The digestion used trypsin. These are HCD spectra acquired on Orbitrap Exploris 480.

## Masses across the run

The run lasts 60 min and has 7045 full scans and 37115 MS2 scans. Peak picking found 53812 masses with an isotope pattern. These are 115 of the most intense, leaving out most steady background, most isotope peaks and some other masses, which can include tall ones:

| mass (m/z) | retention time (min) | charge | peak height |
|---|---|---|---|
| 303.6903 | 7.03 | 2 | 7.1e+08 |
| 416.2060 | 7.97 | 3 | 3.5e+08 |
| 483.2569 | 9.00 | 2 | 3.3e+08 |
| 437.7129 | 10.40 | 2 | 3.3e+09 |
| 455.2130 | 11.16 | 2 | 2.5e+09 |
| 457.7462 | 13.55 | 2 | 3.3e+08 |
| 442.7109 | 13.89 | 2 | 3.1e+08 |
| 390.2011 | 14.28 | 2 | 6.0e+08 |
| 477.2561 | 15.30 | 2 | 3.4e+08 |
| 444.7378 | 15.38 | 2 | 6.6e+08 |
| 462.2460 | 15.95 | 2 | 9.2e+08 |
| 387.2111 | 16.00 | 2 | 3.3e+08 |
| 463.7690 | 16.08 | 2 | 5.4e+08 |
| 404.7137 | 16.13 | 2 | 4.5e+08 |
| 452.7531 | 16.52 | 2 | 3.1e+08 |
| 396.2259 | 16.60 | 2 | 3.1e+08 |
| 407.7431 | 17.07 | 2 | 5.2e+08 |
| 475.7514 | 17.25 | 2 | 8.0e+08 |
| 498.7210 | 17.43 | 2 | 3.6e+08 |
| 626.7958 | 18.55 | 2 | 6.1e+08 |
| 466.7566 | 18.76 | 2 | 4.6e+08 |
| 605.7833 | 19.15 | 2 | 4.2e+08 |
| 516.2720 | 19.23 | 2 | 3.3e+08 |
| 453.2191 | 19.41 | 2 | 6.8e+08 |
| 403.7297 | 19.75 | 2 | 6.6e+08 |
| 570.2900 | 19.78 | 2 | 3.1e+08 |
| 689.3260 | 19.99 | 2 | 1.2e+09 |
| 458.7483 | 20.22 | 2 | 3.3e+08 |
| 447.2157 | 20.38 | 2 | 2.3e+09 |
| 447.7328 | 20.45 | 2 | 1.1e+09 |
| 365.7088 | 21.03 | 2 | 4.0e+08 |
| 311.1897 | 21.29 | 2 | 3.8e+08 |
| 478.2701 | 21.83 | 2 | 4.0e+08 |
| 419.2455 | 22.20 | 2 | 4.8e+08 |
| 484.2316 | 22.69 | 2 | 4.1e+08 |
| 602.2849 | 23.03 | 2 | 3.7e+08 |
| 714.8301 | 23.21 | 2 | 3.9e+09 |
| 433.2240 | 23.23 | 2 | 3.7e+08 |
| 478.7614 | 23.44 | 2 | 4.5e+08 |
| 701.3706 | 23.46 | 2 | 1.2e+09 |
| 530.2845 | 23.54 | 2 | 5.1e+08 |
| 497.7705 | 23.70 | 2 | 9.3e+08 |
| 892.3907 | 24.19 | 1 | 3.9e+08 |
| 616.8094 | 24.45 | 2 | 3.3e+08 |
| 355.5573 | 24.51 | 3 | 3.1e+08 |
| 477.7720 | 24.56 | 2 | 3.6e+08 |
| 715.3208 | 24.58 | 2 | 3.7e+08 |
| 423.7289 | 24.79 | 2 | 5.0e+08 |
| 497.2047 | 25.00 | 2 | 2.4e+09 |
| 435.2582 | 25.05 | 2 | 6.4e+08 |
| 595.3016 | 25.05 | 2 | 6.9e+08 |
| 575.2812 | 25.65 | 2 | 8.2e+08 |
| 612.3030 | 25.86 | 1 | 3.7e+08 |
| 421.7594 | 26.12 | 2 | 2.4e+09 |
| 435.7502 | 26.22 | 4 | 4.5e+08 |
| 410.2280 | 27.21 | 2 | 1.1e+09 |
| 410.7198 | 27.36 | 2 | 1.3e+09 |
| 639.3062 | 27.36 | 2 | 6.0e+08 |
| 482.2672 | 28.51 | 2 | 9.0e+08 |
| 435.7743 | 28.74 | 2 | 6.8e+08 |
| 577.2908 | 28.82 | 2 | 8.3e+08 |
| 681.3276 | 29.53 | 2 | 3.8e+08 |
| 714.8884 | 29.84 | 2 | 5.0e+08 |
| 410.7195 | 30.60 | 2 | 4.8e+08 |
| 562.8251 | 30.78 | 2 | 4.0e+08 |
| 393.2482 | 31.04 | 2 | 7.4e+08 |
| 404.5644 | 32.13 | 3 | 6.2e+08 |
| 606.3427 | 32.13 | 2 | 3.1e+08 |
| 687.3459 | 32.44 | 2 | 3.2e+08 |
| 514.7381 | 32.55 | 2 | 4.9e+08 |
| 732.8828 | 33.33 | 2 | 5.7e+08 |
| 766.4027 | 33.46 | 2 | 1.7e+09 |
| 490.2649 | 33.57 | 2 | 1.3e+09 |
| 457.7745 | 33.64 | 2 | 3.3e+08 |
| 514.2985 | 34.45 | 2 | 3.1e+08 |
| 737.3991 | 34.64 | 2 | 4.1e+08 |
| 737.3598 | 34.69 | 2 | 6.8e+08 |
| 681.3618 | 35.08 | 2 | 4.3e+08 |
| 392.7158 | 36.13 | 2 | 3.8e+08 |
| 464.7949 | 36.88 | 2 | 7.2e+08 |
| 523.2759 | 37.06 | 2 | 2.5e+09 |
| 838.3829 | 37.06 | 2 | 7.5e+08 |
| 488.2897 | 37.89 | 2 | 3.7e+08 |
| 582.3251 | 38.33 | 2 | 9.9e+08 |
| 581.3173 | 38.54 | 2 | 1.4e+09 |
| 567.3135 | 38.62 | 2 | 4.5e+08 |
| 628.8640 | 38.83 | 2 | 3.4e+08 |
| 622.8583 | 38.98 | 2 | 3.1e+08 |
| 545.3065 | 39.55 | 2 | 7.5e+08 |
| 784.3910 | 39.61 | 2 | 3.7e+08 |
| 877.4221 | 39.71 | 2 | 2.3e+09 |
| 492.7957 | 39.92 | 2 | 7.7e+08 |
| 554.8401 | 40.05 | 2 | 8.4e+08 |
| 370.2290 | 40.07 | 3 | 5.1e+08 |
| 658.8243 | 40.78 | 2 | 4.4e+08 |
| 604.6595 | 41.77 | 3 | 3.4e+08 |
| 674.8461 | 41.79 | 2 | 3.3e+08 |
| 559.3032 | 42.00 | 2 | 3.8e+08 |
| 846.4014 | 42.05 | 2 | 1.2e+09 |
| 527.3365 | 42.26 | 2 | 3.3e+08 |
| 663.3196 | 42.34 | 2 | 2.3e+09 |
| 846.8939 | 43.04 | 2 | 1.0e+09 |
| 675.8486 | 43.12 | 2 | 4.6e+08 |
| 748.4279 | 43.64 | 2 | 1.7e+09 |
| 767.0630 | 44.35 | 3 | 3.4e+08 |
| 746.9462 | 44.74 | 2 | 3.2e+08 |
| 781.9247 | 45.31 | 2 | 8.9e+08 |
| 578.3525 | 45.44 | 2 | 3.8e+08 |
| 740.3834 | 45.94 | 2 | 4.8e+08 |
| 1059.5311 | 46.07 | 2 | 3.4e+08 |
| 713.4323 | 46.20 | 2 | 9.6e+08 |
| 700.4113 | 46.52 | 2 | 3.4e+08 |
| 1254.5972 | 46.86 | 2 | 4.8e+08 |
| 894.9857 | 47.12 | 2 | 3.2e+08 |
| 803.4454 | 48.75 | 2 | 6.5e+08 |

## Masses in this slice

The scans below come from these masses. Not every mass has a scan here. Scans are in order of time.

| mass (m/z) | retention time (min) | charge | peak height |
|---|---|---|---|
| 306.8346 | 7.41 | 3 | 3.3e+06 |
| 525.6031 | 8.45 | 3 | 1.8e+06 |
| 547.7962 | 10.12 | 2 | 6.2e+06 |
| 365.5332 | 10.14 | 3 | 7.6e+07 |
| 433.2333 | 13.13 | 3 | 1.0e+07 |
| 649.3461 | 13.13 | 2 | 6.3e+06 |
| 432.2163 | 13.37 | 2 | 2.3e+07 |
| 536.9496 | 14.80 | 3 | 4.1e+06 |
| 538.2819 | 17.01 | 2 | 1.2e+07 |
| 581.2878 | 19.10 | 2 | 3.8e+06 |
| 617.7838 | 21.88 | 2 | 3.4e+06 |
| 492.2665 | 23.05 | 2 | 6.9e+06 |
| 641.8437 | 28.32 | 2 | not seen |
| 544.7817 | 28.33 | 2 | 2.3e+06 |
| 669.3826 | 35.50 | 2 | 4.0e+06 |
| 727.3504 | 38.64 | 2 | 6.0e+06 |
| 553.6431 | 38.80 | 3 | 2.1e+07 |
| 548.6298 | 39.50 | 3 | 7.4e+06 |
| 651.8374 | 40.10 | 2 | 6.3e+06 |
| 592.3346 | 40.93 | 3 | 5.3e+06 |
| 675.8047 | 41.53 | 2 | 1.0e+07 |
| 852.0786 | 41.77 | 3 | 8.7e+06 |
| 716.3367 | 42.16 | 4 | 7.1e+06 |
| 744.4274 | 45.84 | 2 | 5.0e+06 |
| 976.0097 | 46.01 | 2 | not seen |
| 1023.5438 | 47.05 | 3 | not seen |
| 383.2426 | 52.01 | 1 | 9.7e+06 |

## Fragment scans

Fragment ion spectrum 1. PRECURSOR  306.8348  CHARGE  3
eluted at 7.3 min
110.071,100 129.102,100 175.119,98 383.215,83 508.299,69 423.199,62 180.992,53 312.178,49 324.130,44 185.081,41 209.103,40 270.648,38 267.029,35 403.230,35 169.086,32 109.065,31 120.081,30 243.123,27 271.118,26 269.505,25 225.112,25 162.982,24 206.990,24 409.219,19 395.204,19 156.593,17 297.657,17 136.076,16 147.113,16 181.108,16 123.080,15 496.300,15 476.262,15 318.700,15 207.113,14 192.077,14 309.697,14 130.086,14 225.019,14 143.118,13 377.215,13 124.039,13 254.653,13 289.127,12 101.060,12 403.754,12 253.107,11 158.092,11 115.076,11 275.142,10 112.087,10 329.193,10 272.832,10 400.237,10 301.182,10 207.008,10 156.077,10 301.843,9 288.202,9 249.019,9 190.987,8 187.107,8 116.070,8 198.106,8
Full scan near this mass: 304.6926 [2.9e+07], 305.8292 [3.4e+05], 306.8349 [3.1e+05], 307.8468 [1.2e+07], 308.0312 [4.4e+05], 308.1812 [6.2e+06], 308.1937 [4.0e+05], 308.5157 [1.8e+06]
Top hit: HADVLAHR [0.99]
Assigned peaks: imm. H 110.071 | imm. R-NH3 112.087 | y2++ 156.593 | y1-NH3 158.092 | y1 175.119 | a2 181.108 | b2 209.103 | y2 312.178 | b3 324.130 | y3 383.215 | a4 395.204 | b4 423.199 | y4 496.300

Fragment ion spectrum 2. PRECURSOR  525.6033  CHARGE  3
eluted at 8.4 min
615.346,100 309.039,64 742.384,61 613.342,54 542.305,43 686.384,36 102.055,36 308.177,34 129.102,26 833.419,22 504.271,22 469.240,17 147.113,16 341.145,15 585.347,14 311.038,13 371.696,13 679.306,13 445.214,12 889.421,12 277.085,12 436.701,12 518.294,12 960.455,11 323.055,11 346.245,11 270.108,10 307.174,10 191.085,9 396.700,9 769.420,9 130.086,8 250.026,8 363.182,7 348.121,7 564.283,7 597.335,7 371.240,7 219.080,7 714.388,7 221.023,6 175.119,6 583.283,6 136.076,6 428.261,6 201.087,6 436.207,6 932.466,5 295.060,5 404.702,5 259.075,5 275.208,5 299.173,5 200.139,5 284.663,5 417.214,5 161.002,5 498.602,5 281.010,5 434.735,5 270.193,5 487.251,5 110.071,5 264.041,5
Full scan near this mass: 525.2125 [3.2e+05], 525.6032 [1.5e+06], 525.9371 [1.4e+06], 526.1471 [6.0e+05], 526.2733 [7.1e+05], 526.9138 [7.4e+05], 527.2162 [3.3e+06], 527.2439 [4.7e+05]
Top hit: RLTGNAEM[Oxidation]APGDAKK [0.99]
Assigned peaks: imm. E 102.055 | y1-H2O 129.102 | y1-NH3 130.086 | y1 147.113 | int. M[Oxidation]A-CO 191.085 | int. AK 200.139 | int. AE 201.087 | int. M[Oxidation]A 219.080 | int. EM[Oxidation]-H2O 259.075 | int. PGD 270.108 | b2 270.193 | y2 275.208 | int. EM[Oxidation] 277.085 | y6-H2O++ 299.173 | b6++ 307.174 | y6++ 308.177 | int. APGD 341.145 | y3 346.245 | int. AEM[Oxidation] 348.121 | b7-NH3++ 363.182 | b3 371.240 | b7++ 371.696 | y8++ 417.214 | b4 428.261 | b8-H2O++ 436.207 | b8-NH3++ 436.701 | b8++ 445.214 | int. PGDAK 469.240 | precursor-CH4SO+++ 504.271 | y5 518.294 | b5 542.305 | a6 585.347 | y6-H2O 597.335 | b6 613.342 | y6 615.346 | y7 686.384 | a7 714.388 | b7 742.384 | y8-CH4SO 769.420 | y8 833.419 | b8 889.421 | a9 932.466 | b9 960.455

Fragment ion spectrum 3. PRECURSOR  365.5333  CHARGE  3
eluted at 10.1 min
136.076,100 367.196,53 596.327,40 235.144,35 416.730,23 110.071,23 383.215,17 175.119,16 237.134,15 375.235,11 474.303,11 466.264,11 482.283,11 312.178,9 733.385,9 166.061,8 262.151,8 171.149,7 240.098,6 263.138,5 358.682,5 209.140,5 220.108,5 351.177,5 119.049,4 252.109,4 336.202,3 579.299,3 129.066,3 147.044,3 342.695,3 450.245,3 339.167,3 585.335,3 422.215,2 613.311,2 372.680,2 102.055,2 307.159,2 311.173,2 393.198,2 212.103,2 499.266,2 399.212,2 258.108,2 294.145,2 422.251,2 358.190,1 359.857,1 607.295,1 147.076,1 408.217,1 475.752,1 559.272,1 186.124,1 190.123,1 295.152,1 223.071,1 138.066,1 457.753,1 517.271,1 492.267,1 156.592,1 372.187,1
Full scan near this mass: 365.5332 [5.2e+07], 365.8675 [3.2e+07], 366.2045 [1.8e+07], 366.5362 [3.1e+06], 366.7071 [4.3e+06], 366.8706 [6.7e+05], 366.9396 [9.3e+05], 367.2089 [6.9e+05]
Top hit: YVVHNVAHR [0.99]
Assigned peaks: imm. H 110.071 | imm. Y 136.076 | y2++ 156.592 | y1 175.119 | int. VH-CO 209.140 | a2 235.144 | int. VH 237.134 | int. HN 252.109 | b2 263.138 | y2-NH3 295.152 | b5++ 307.159 | y2 312.178 | int. VVH 336.202 | int. VHN 351.177 | y6-NH3++ 358.682 | precursor-NH3+++ 359.857 | y6++ 367.196 | y3 383.215 | y7-NH3++ 408.217 | y7++ 416.730 | int. HNVA 422.215 | int. VVHN 450.245 | y8-NH3++ 457.753 | y8++ 466.264 | y4 482.283 | b4 499.266 | y5-NH3 579.299 | y5 596.327 | b5 613.311 | y6 733.385

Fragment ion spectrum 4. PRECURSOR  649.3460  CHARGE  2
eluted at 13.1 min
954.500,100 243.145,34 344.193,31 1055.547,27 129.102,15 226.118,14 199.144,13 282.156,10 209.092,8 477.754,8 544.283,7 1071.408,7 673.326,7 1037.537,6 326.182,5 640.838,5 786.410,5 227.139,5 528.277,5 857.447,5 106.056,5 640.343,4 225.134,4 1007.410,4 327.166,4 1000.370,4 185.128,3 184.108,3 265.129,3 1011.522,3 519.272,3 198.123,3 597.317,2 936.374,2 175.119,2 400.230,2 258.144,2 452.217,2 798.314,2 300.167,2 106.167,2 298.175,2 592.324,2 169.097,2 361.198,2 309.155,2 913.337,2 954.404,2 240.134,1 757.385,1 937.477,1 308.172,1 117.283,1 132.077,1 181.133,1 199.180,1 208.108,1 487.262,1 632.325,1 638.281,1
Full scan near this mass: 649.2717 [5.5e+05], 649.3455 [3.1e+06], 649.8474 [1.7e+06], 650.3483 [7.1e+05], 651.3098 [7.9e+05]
Top hit: NKTPALEGSPQR [0.99]
Assigned peaks: int. PA 169.097 | y1 175.119 | int. AL 185.128 | b2-H2O 225.134 | b2-NH3 226.118 | b2 243.145 | b3-H2O 326.182 | b3-NH3 327.166 | b3 344.193 | y3 400.230 | y9++ 477.754 | y4 487.262 | y10-H2O++ 519.272 | y10++ 528.277 | y5 544.283 | y11++ 592.324 | precursor-H2O++ 640.343 | precursor-NH3++ 640.838 | y6 673.326 | y7 786.410 | y8 857.447 | y9-NH3 937.477 | y9 954.500 | y10-H2O 1037.537 | y10 1055.547

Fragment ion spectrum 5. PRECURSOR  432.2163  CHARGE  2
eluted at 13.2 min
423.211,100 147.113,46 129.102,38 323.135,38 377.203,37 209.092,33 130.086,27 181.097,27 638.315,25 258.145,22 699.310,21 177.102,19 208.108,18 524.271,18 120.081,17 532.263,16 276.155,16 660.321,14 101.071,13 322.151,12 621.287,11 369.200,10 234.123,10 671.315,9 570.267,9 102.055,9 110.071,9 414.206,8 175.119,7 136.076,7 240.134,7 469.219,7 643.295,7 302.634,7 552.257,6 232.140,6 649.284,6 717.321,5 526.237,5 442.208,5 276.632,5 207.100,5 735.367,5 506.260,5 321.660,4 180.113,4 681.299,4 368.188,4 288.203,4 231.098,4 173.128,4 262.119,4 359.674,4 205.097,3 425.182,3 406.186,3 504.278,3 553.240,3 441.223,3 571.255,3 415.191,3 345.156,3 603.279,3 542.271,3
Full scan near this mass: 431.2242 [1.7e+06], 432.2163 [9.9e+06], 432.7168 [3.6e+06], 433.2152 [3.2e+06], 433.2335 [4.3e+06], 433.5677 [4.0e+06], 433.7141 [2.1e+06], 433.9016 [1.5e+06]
Top hit: QPNFTEK [0.99]
Assigned peaks: a1 101.071 | imm. E 102.055 | imm. F 120.081 | y1-H2O 129.102 | y1-NH3 130.086 | y1 147.113 | b2-H2O 208.108 | b2-NH3 209.092 | int. TE 231.098 | int. NF-CO 234.123 | y2-H2O 258.145 | int. NF 262.119 | y2 276.155 | b3-H2O 322.151 | b3-NH3 323.135 | y6-NH3++ 359.674 | y6++ 368.188 | y3 377.203 | precursor-H2O++ 423.211 | b4-H2O 469.219 | y4-H2O 506.260 | y4 524.271 | b5-H2O 570.267 | b5-NH3 571.255 | y5-NH3 621.287 | y5 638.315 | b6-H2O 699.310 | b6 717.321 | y6 735.367

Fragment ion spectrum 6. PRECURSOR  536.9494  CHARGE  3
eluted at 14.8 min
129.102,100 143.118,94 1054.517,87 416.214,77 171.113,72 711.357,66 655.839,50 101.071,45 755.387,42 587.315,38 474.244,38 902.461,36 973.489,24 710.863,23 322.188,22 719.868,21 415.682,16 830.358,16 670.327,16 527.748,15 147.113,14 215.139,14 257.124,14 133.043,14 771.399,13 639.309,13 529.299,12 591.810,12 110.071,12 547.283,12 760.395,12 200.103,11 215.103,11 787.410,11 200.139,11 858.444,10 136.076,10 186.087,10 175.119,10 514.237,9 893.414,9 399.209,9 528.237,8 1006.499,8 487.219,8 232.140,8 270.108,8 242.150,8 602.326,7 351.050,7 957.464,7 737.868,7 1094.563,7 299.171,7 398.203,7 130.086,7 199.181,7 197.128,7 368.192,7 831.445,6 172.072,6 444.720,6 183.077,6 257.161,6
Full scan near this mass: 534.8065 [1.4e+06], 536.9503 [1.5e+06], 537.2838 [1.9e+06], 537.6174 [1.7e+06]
Top hit: VAQGAKPGEGGQLPGDK [0.99]
Assigned peaks: imm. Q 101.071 | y1-H2O 129.102 | y1-NH3 130.086 | a2 143.118 | y1 147.113 | b2 171.113 | int. QG 186.087 | int. AQ 200.103 | int. AK 200.139 | int. QL 242.150 | int. AQG 257.124 | int. GAK 257.161 | int. PGD 270.108 | b3 299.171 | y4-H2O 398.203 | y4 416.214 | y5 529.299 | y12++ 591.810 | y14++ 655.839 | y15-H2O++ 710.863 | y15-NH3++ 711.357 | y15++ 719.868 | y16++ 755.387 | y8 771.399 | y10 957.464 | y11 1054.517

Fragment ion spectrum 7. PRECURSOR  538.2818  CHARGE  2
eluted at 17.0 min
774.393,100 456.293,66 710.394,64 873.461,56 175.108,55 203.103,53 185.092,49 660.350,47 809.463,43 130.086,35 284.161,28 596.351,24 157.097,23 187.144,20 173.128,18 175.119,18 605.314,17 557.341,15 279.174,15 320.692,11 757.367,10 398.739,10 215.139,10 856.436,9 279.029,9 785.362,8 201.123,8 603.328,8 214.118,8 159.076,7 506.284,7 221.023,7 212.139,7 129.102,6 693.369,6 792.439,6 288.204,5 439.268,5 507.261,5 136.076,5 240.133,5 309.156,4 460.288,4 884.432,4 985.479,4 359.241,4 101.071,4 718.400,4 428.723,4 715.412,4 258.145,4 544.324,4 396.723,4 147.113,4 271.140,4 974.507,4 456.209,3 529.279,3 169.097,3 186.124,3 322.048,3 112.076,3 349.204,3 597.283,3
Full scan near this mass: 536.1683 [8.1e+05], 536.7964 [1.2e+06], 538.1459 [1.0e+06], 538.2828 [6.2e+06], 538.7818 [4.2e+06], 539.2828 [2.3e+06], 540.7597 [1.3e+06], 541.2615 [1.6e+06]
Top hit: TTVNGM[Oxidation]PALR [0.99]
Assigned peaks: int. PA 169.097 | int. TV-CO 173.128 | a2 175.108 | y1 175.119 | b2-H2O 185.092 | int. VN-CO 186.124 | int. TV 201.123 | b2 203.103 | int. VN 214.118 | int. VNG 271.140 | b3-H2O 284.161 | y2 288.204 | y3 359.241 | y8-NH3++ 428.723 | y4-NH3 439.268 | b5-NH3 456.209 | y4 456.293 | precursor-CH4SO++ 506.284 | precursor-H2O++ 529.279 | y6-CH4SO 596.351 | y5 603.328 | y6 660.350 | y7-CH4SO 710.394 | y7-NH3 757.367 | y7 774.393 | y8-CH4SO 809.463 | y8-NH3 856.436 | y8 873.461 | y9 974.507

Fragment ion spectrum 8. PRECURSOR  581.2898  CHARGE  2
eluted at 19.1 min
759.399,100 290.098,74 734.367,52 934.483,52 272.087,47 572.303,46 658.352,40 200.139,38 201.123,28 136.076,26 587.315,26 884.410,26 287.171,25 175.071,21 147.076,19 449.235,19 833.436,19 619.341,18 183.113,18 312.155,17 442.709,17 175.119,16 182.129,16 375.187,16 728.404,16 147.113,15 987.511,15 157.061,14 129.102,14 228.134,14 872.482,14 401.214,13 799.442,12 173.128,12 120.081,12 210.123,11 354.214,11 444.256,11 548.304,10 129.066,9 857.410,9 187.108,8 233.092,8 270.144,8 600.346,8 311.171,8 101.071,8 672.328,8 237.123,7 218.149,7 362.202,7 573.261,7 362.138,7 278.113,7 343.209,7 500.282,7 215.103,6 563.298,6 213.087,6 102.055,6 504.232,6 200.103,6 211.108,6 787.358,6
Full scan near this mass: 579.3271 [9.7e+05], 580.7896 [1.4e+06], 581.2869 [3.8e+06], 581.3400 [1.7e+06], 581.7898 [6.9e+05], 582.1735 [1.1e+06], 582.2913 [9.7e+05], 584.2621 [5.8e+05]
Top hit: DVM[Oxidation]AGAGVPTAR as its M+1 isotope [0.75]; alternatively other [0.25]
Assigned peaks: y1 175.119 | a2 187.108 | b2 215.103 | b3 362.138 | y4 444.256 | y6 600.346 | y8 728.404 | y9 799.442

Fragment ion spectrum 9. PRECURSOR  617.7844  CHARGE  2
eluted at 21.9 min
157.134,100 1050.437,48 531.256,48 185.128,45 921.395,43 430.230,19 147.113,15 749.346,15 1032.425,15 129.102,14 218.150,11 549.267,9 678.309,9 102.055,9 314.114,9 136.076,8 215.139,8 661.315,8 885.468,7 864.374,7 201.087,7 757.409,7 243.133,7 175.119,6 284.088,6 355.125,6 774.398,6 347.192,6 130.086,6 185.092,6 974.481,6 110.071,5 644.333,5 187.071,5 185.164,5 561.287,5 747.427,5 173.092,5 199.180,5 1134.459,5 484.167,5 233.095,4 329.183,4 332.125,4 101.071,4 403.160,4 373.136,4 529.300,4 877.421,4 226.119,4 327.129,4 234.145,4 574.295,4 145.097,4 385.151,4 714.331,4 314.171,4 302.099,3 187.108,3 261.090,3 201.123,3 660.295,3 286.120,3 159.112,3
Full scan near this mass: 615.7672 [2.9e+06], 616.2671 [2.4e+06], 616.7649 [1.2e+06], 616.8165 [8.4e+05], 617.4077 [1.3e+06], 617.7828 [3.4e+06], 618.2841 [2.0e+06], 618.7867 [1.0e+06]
Top hit: DSM[Oxidation]GAIDVPADK [0.90]
Assigned peaks: y1-H2O 129.102 | y1-NH3 130.086 | y1 147.113 | y4 430.230 | y5 529.300 | y7 757.409 | y9 885.468

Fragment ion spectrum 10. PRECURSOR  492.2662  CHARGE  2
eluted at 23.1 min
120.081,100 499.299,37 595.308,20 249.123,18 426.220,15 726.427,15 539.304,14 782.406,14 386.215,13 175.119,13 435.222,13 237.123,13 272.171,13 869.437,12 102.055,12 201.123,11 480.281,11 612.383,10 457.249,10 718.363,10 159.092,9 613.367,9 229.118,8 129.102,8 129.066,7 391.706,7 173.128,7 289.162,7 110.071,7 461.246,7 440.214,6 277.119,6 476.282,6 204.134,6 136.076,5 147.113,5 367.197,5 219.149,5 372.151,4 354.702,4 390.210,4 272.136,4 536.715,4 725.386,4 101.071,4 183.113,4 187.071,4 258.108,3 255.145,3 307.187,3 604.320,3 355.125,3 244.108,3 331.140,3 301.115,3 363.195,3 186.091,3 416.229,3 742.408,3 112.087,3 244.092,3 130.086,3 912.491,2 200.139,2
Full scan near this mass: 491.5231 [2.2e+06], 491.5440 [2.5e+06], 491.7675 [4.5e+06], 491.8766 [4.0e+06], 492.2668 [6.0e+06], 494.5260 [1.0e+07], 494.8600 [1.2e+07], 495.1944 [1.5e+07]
Top hit: AGENILNPR [0.99]
Assigned peaks: a2 101.071 | imm. E 102.055 | imm. R-NH3 112.087 | b2 129.066 | y1 175.119 | y2-NH3 255.145 | b3 258.108 | y2 272.171 | int. GEN 301.115 | b4-NH3 355.125 | b4 372.151 | y3 386.215 | y4 499.299 | y5 612.383 | y6 726.427 | y8 912.491
Probably mixed in: LSGWLHNR [z=2] - b2 201.123 | y2 289.162 | y3 426.220 | y4 539.304 | y5 725.386 | y6 782.406 | y7 869.437

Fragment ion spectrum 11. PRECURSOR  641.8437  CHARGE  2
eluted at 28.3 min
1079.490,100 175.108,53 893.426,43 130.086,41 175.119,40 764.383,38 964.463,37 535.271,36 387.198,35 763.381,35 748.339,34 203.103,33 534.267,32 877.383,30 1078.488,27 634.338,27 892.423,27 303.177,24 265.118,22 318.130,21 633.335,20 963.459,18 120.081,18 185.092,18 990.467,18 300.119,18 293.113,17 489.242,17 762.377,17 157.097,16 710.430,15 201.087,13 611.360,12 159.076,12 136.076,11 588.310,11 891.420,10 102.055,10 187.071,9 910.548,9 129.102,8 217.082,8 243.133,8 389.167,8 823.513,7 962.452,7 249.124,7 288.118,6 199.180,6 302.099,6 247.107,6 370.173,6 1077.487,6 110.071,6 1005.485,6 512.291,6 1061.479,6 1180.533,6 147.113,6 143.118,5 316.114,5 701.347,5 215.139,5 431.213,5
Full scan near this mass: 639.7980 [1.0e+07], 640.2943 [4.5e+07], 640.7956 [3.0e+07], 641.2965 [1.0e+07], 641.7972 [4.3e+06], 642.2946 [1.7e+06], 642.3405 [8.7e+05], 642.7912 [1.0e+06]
Top hit: DGEASLVVVTHR [0.90]
Assigned peaks: imm. E 102.055 | imm. H 110.071 | y1 175.119 | b3 302.099 | y4 512.291 | y5 611.360 | precursor-NH3++ 633.335 | y6 710.430 | y7 823.513 | y8 910.548

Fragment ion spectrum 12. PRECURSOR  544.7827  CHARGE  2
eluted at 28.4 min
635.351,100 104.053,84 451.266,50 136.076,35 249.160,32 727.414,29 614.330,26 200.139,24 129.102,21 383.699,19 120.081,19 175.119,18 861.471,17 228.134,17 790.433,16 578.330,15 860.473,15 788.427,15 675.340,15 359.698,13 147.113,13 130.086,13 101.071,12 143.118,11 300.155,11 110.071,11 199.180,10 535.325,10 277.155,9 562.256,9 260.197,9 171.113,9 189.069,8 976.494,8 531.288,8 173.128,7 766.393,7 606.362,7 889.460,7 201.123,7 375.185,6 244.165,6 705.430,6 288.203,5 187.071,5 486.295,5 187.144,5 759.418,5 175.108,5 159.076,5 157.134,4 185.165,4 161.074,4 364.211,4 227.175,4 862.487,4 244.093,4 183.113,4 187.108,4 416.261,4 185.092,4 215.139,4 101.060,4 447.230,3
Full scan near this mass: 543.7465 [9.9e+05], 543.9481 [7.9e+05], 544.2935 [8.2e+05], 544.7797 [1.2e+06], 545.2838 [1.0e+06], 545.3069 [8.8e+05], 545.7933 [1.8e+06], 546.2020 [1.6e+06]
Top hit: unidentified

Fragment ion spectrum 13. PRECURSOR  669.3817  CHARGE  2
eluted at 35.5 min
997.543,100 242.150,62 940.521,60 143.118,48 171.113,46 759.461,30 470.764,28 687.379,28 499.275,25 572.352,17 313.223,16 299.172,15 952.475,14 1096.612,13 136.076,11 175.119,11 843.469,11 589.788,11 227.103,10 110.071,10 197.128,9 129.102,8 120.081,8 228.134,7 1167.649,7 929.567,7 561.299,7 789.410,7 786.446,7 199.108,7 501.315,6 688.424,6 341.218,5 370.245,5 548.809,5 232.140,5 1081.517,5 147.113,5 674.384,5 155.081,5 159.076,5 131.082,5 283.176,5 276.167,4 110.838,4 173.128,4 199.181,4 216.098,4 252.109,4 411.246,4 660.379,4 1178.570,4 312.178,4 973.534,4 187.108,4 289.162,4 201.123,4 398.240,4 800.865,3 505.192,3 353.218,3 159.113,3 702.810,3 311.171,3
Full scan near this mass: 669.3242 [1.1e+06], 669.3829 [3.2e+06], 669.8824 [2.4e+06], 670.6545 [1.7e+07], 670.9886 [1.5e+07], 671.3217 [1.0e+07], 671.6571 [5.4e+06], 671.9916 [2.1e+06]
Top hit: VAAVGPGVDAGLVGR [0.99]
Assigned peaks: a2 143.118 | int. GP 155.081 | b2 171.113 | y1 175.119 | int. AVG 228.134 | y2 232.140 | b3 242.150 | int. AAVG 299.172 | int. VGPG 311.171 | a4 313.223 | b4 341.218 | a5 370.245 | b5 398.240 | y10++ 470.764 | y11++ 499.275 | y5 501.315 | y12++ 548.809 | y6 572.352 | precursor-H2O++ 660.379 | y7 687.379 | y8 786.446 | y9 843.469 | y10 940.521 | y11 997.543 | y12 1096.612 | y13 1167.649

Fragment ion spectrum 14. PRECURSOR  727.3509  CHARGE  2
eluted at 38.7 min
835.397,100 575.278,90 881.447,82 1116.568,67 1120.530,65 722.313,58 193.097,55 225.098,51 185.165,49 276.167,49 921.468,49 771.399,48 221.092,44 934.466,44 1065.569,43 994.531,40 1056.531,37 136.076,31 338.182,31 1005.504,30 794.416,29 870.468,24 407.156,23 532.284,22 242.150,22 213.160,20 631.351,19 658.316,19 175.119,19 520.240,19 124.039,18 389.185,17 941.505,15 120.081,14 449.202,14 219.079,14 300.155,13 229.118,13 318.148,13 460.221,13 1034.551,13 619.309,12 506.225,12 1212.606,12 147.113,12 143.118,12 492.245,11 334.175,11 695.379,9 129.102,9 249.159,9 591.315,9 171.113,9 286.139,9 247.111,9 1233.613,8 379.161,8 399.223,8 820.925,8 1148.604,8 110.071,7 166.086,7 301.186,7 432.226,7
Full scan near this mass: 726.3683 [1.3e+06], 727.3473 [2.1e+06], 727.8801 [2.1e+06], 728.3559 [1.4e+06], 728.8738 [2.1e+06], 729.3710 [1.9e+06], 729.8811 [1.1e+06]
Top hit: GYIDAVIM[Oxidation]PSDTR [0.99]
Assigned peaks: imm. Y 136.076 | int. AV-CO 143.118 | int. AV 171.113 | y1 175.119 | int. VI-CO 185.165 | a2 193.097 | int. VI 213.160 | b2 221.092 | int. ID 229.118 | y2 276.167 | int. DAV 286.139 | int. IDA 300.155 | b3 334.175 | int. IDAV 399.223 | b4 449.202 | a5 492.245 | b5 520.240 | y5 575.278 | a6 591.315 | b6 619.309 | y6-CH4SO 658.316 | y6 722.313 | y7-CH4SO 771.399 | y7 835.397 | y8-CH4SO 870.468 | y8 934.466 | y9-CH4SO 941.505 | y9 1005.504 | y10-CH4SO 1056.531 | y10 1120.530 | y11 1233.613

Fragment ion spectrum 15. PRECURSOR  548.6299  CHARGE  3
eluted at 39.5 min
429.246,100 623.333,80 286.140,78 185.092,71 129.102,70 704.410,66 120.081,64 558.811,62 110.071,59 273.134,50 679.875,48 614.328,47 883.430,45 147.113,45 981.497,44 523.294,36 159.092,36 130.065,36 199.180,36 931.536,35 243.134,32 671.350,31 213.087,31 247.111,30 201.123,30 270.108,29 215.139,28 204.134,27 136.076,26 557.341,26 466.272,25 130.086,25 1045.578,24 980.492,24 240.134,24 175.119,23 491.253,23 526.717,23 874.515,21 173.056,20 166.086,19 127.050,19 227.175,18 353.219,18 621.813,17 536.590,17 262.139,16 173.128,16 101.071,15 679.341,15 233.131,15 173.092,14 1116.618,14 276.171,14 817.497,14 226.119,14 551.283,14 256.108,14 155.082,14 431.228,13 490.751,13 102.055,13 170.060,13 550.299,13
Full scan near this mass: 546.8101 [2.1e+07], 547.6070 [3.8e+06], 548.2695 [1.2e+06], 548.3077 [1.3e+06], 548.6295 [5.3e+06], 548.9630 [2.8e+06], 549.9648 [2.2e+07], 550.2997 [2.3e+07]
Top hit: GDLLEANGGIFKPQGK [0.99]
Assigned peaks: imm. Q 101.071 | imm. E 102.055 | imm. F 120.081 | y1-H2O 129.102 | y1-NH3 130.086 | y1 147.113 | b2 173.056 | int. LL-CO 199.180 | y2 204.134 | int. LE-CO 215.139 | int. PQ 226.119 | int. LL 227.175 | int. LE 243.134 | int. FK 276.171 | b3 286.140 | y4 429.246 | y9++ 466.272 | y10++ 523.294 | y11-NH3++ 550.299 | y5 557.341 | y11++ 558.811 | y12-H2O++ 614.328 | y12++ 623.333 | y13++ 679.875 | y6 704.410 | y7 817.497 | y8 874.515 | y9 931.536 | y10 1045.578 | y11 1116.618

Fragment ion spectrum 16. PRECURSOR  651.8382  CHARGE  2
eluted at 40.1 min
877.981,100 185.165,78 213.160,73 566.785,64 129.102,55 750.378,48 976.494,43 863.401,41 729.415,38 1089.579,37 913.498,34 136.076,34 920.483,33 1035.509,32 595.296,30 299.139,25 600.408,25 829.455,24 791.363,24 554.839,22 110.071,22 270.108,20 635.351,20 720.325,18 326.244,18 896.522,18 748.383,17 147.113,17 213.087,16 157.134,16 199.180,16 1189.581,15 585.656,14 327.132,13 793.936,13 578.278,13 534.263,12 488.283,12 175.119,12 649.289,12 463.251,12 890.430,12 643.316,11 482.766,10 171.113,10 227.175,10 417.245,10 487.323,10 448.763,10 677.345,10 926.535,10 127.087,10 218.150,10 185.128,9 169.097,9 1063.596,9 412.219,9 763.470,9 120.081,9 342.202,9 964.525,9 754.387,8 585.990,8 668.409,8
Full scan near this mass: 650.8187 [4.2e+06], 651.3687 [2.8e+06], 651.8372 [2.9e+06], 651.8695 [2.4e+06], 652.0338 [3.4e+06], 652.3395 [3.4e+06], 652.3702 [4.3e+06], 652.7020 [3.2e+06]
Top hit: IGPDGLDFAGAAAK [0.99]
Assigned peaks: imm. F 120.081 | y1-H2O 129.102 | y1 147.113 | b2 171.113 | y2 218.150 | int. GPD 270.108 | int. GPDG 327.132 | y5 417.245 | y6 488.283 | y12++ 566.785 | y13++ 595.296 | y7 635.351 | y8 750.378 | y10 920.483 | y11 1035.509 | y13 1189.581
Probably mixed in: VIILDAVDSGATK [z=2] - b2 213.160 | b3 326.244 | y5 463.251 | y6 578.278 | y7 677.345 | y8 748.383 | y10 976.494 | y11 1089.579

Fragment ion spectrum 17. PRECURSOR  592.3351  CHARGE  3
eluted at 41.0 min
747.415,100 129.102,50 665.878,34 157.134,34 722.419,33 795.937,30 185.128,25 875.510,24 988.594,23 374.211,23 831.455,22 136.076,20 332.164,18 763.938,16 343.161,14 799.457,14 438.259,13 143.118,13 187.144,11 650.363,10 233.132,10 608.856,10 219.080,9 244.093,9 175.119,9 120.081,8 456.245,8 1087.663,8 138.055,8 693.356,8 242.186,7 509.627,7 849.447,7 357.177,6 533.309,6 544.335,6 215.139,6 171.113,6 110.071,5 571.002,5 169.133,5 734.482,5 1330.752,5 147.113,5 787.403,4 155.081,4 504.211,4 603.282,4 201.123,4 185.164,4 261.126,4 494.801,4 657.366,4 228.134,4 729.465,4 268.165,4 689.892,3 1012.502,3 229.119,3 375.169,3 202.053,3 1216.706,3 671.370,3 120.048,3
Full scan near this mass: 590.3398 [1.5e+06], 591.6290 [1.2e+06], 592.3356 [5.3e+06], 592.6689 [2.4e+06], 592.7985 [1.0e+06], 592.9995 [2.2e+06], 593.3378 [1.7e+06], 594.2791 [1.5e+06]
Top hit: LAM[Oxidation]INEVIKPGYAALR [0.99]
Assigned peaks: imm. Y 136.076 | int. PG 155.081 | a2 157.134 | y1 175.119 | b2 185.128 | int. EV-CO 201.123 | int. AM[Oxidation] 219.080 | int. IN 228.134 | int. EV 229.119 | int. M[Oxidation]I-CO 233.132 | int. IK 242.186 | int. NE 244.093 | int. M[Oxidation]I 261.126 | b3-CH4SO 268.165 | b3 332.164 | int. NEV 343.161 | int. INE 357.177 | y7++ 374.211 | int. M[Oxidation]IN 375.169 | y8++ 438.259 | int. INEV 456.245 | y9++ 494.801 | int. M[Oxidation]INE 504.211 | y10++ 544.335 | precursor-CH4SO+++ 571.002 | y11++ 608.856 | y6 650.363 | y12-NH3++ 657.366 | y12++ 665.878 | y13++ 722.419 | y7 747.415 | y14-CH4SO++ 763.938 | b7 787.403 | y14++ 795.937 | y15-CH4SO++ 799.457 | y15++ 831.455 | y8 875.510 | y9 988.594 | y10 1087.663 | y11 1216.706 | y12 1330.752

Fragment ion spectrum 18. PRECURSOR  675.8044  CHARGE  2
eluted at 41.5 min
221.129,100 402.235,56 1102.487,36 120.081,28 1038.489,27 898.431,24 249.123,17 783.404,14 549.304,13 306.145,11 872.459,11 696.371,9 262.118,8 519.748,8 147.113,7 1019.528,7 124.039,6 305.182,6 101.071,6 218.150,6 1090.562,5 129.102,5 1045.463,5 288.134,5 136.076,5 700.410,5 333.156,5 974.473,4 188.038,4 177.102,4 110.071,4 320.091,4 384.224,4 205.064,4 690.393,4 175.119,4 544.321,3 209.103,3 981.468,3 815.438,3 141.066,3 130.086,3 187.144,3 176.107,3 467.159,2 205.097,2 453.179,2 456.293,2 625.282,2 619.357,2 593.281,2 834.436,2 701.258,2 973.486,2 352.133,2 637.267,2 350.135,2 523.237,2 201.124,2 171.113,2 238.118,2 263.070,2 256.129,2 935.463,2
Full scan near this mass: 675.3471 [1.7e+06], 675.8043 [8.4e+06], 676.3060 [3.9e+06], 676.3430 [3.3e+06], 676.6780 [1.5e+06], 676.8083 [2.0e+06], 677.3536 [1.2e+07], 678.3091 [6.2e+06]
Top hit: TFGM[Oxidation]DSFFPSAK [0.99]
Assigned peaks: imm. F 120.081 | y1-H2O 129.102 | y1-NH3 130.086 | y1 147.113 | int. FG-CO 177.102 | y2-NH3 201.124 | int. GM[Oxidation] 205.064 | int. FG 205.097 | y2 218.150 | a2 221.129 | int. PSA-H2O 238.118 | b2 249.123 | int. PSA 256.129 | int. M[Oxidation]D 263.070 | b3-H2O 288.134 | y3 305.182 | b3 306.145 | int. GM[Oxidation]D 320.091 | int. DSF 350.135 | int. FGM[Oxidation] 352.133 | y4-H2O 384.224 | y4 402.235 | b4 453.179 | int. FGM[Oxidation]D 467.159 | y9++ 523.237 | y5 549.304 | y11-CH4SO++ 593.281 | y11++ 625.282 | y6 696.371 | y7 783.404 | y8 898.431 | y9-CH4SO 981.468 | y10-CH4SO 1038.489 | y9 1045.463 | y10 1102.487

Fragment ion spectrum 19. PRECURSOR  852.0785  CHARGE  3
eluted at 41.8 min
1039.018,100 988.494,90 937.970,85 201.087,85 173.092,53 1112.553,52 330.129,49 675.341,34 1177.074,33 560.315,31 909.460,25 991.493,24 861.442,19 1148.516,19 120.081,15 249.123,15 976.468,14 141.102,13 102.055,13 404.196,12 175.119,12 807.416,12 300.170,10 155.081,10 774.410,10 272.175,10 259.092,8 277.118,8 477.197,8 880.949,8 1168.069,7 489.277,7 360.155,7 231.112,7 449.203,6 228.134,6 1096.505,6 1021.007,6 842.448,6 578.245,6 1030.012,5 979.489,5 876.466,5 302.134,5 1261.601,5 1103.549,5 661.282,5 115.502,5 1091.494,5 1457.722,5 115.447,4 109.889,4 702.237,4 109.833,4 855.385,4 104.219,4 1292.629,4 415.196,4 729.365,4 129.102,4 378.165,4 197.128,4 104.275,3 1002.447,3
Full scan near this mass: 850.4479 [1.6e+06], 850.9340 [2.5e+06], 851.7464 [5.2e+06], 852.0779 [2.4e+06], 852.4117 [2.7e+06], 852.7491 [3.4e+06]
Top hit: AEEFTTGGFRPVIGDDSVDASQVR as its M+1 isotope [0.99]
Assigned peaks: imm. E 102.055 | imm. F 120.081 | a2 173.092 | y1 175.119 | int. PV 197.128 | b2 201.087 | int. QV 228.134 | int. FT-H2O 231.112 | int. FT 249.123 | int. EE 259.092 | int. EF 277.118 | a3 302.134 | b3 330.129 | int. EFT-H2O 360.155 | int. EFT 378.165 | a4 449.203 | b4 477.197 | y4 489.277 | y5 560.315 | b5 578.245 | b6-H2O 661.282 | y6 675.341 | y14++ 729.365 | y7 774.410 | y15++ 807.416 | y8 861.442 | y16++ 880.949 | y17++ 909.460 | y18++ 937.970 | y9 976.468 | y19-H2O++ 979.489 | y19++ 988.494 | y20-H2O++ 1030.012 | y20++ 1039.018 | y10 1091.494 | b10 1096.505 | y21-H2O++ 1103.549 | y21++ 1112.553 | y11 1148.516 | y22-H2O++ 1168.069 | y22++ 1177.074 | y12 1261.601 | b12 1292.629 | y14 1457.722

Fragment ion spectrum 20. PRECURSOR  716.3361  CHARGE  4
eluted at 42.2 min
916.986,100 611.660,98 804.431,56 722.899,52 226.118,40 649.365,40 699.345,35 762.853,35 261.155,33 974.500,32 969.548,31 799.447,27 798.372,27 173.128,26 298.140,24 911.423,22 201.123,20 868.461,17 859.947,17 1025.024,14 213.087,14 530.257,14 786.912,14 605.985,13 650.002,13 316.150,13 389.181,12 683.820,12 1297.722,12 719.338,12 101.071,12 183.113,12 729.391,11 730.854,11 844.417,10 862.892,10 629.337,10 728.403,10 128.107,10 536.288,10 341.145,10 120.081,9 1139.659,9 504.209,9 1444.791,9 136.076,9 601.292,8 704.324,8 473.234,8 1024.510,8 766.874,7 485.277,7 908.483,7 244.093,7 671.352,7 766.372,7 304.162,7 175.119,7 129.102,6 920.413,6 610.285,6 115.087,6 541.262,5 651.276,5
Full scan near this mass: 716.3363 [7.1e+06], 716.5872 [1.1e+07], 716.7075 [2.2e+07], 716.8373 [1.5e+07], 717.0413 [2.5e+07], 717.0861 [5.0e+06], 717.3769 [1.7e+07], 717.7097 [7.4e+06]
Top hit: VLHDAYPDLNEASAFDM[Oxidation]IDKAPEER [0.99]
Assigned peaks: imm. F 120.081 | imm. Y 136.076 | y1 175.119 | int. APE 298.140 | y2 304.162 | y4 530.257 | b5 536.288 | y5 601.292 | y10++ 610.285 | a6 671.352 | y11++ 683.820 | b6 699.345 | b13-H2O++ 704.324 | y12++ 719.338 | y6 729.391 | y13-CH4SO++ 730.854 | y13++ 762.853 | y14-CH4SO++ 766.372 | y14-CH4SO++ isotope 766.874 | y14++ 798.372 | y7 844.417 | y15++ 862.892 | b8 911.423 | b9 1024.510
Probably mixed in: VTDPQYFGTGLGIAVRPDNK [z=3] - b2 201.123 | y2 261.155 | b3 316.150 | y4 473.234 | b5 541.262 | y5 629.337 | y6 728.403 | y7 799.447 | y9 969.548 | y11 1139.659 | y13 1297.722 | y14 1444.791

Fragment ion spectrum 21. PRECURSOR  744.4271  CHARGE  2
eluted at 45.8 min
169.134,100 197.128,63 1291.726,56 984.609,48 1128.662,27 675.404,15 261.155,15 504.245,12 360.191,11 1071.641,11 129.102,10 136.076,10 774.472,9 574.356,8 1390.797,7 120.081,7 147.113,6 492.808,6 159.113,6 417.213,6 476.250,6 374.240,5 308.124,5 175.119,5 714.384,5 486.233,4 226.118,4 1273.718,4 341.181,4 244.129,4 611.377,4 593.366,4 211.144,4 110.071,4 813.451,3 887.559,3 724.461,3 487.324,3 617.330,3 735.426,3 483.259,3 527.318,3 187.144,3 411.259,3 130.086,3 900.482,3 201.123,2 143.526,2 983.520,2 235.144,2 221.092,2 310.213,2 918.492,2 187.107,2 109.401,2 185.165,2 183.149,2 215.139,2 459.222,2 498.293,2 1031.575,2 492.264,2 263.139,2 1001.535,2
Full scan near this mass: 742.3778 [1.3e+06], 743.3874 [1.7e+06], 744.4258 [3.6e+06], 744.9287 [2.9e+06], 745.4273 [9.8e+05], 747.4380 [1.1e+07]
Top hit: PVYGSPLVTSLINK [0.99]
Assigned peaks: y1-H2O 129.102 | y1-NH3 130.086 | imm. Y 136.076 | y1 147.113 | a2 169.134 | int. PL-CO 183.149 | b2 197.128 | int. VT 201.123 | int. PL 211.144 | int. YG 221.092 | int. VY-CO 235.144 | y2-NH3 244.129 | y2 261.155 | int. VY 263.139 | int. YGS 308.124 | int. PLV 310.213 | b3 360.191 | y3 374.240 | int. PLVT 411.259 | b4 417.213 | a5 476.250 | b5-H2O 486.233 | y4 487.324 | y9++ 492.808 | int. PLVTS 498.293 | b5 504.245 | y10-H2O++ 527.318 | y5 574.356 | int. PLVTSL 611.377 | y6 675.404 | b7 714.384 | precursor-H2O++ 735.426 | y7 774.472 | b8 813.451 | y8 887.559 | b10-H2O 983.520 | y9 984.609 | b10 1001.535 | y10 1071.641 | y11 1128.662 | y12-H2O 1273.718 | y12 1291.726 | y13 1390.797

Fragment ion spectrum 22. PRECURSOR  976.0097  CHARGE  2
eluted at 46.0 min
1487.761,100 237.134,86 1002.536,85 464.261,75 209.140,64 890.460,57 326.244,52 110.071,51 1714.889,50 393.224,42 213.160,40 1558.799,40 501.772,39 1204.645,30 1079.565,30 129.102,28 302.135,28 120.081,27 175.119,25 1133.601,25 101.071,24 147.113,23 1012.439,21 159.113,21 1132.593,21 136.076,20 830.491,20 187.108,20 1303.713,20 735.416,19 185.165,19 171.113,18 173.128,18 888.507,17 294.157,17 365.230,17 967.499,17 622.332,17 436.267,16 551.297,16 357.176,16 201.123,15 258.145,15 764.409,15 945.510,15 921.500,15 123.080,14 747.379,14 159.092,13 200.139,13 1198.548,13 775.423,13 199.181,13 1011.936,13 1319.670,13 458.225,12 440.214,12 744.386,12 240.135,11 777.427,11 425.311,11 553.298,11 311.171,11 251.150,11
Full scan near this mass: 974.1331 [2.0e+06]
Top hit: HVGVAPADAANALGSFINAR [0.90]
Assigned peaks: imm. H 110.071 | imm. F 120.081 | int. VA 171.113 | y1 175.119 | a2 209.140 | b2 237.134 | int. APA 240.135 | int. LGS 258.145 | b3 294.157 | a4 365.230 | b4 393.224 | a5 436.267 | b5 464.261 | y15++ 744.386 | b8 747.379 | y7 764.409 | precursor-NH3++ 967.499 | y11 1133.601 | y12 1204.645 | y13 1319.670 | y15 1487.761 | y16 1558.799 | y18 1714.889

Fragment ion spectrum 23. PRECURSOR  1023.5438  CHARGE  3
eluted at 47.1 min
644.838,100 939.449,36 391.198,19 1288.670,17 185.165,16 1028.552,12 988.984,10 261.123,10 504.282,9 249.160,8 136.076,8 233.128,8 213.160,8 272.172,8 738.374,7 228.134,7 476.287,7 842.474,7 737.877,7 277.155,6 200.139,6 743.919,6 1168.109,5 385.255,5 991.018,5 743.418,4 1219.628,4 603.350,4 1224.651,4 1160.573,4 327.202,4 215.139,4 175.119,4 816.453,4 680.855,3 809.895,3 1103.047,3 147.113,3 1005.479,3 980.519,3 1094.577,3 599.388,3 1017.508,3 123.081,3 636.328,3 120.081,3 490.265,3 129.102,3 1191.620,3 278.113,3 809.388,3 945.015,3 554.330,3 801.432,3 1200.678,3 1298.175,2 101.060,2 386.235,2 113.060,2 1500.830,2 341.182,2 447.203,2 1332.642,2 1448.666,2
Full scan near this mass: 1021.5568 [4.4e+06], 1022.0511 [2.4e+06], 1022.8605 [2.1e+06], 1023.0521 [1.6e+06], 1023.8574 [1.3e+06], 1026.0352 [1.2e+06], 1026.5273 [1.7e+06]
Top hit: unknown

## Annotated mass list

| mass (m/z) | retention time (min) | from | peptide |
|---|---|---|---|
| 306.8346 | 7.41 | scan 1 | HADVLAHR |
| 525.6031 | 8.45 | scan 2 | RLTGNAEM[Oxidation]APGDAKK |
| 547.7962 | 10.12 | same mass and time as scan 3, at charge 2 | YVVHNVAHR |
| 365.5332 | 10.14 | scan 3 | YVVHNVAHR |
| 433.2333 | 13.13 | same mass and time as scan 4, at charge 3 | NKTPALEGSPQR |
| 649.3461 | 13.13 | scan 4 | NKTPALEGSPQR |
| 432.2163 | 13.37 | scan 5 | QPNFTEK |
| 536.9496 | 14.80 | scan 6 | VAQGAKPGEGGQLPGDK |
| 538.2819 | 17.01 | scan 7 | TTVNGM[Oxidation]PALR |
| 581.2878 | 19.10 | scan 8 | DVM[Oxidation]AGAGVPTAR as its M+1 isotope (uncertain) |
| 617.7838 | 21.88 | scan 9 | DSM[Oxidation]GAIDVPADK |
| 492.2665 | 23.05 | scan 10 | AGENILNPR |
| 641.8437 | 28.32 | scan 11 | DGEASLVVVTHR |
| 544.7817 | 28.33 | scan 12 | no label |
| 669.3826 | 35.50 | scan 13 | VAAVGPGVDAGLVGR |
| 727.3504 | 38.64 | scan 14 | GYIDAVIM[Oxidation]PSDTR |
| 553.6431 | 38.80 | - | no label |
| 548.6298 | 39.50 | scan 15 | GDLLEANGGIFKPQGK |
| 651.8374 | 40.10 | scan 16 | IGPDGLDFAGAAAK |
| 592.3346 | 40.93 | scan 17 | LAM[Oxidation]INEVIKPGYAALR |
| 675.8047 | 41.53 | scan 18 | TFGM[Oxidation]DSFFPSAK |
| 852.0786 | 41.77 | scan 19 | AEEFTTGGFRPVIGDDSVDASQVR as its M+1 isotope |
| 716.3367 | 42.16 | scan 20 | VLHDAYPDLNEASAFDM[Oxidation]IDKAPEER |
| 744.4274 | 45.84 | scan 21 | PVYGSPLVTSLINK |
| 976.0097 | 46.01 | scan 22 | HVGVAPADAANALGSFINAR |
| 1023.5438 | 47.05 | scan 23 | no label |
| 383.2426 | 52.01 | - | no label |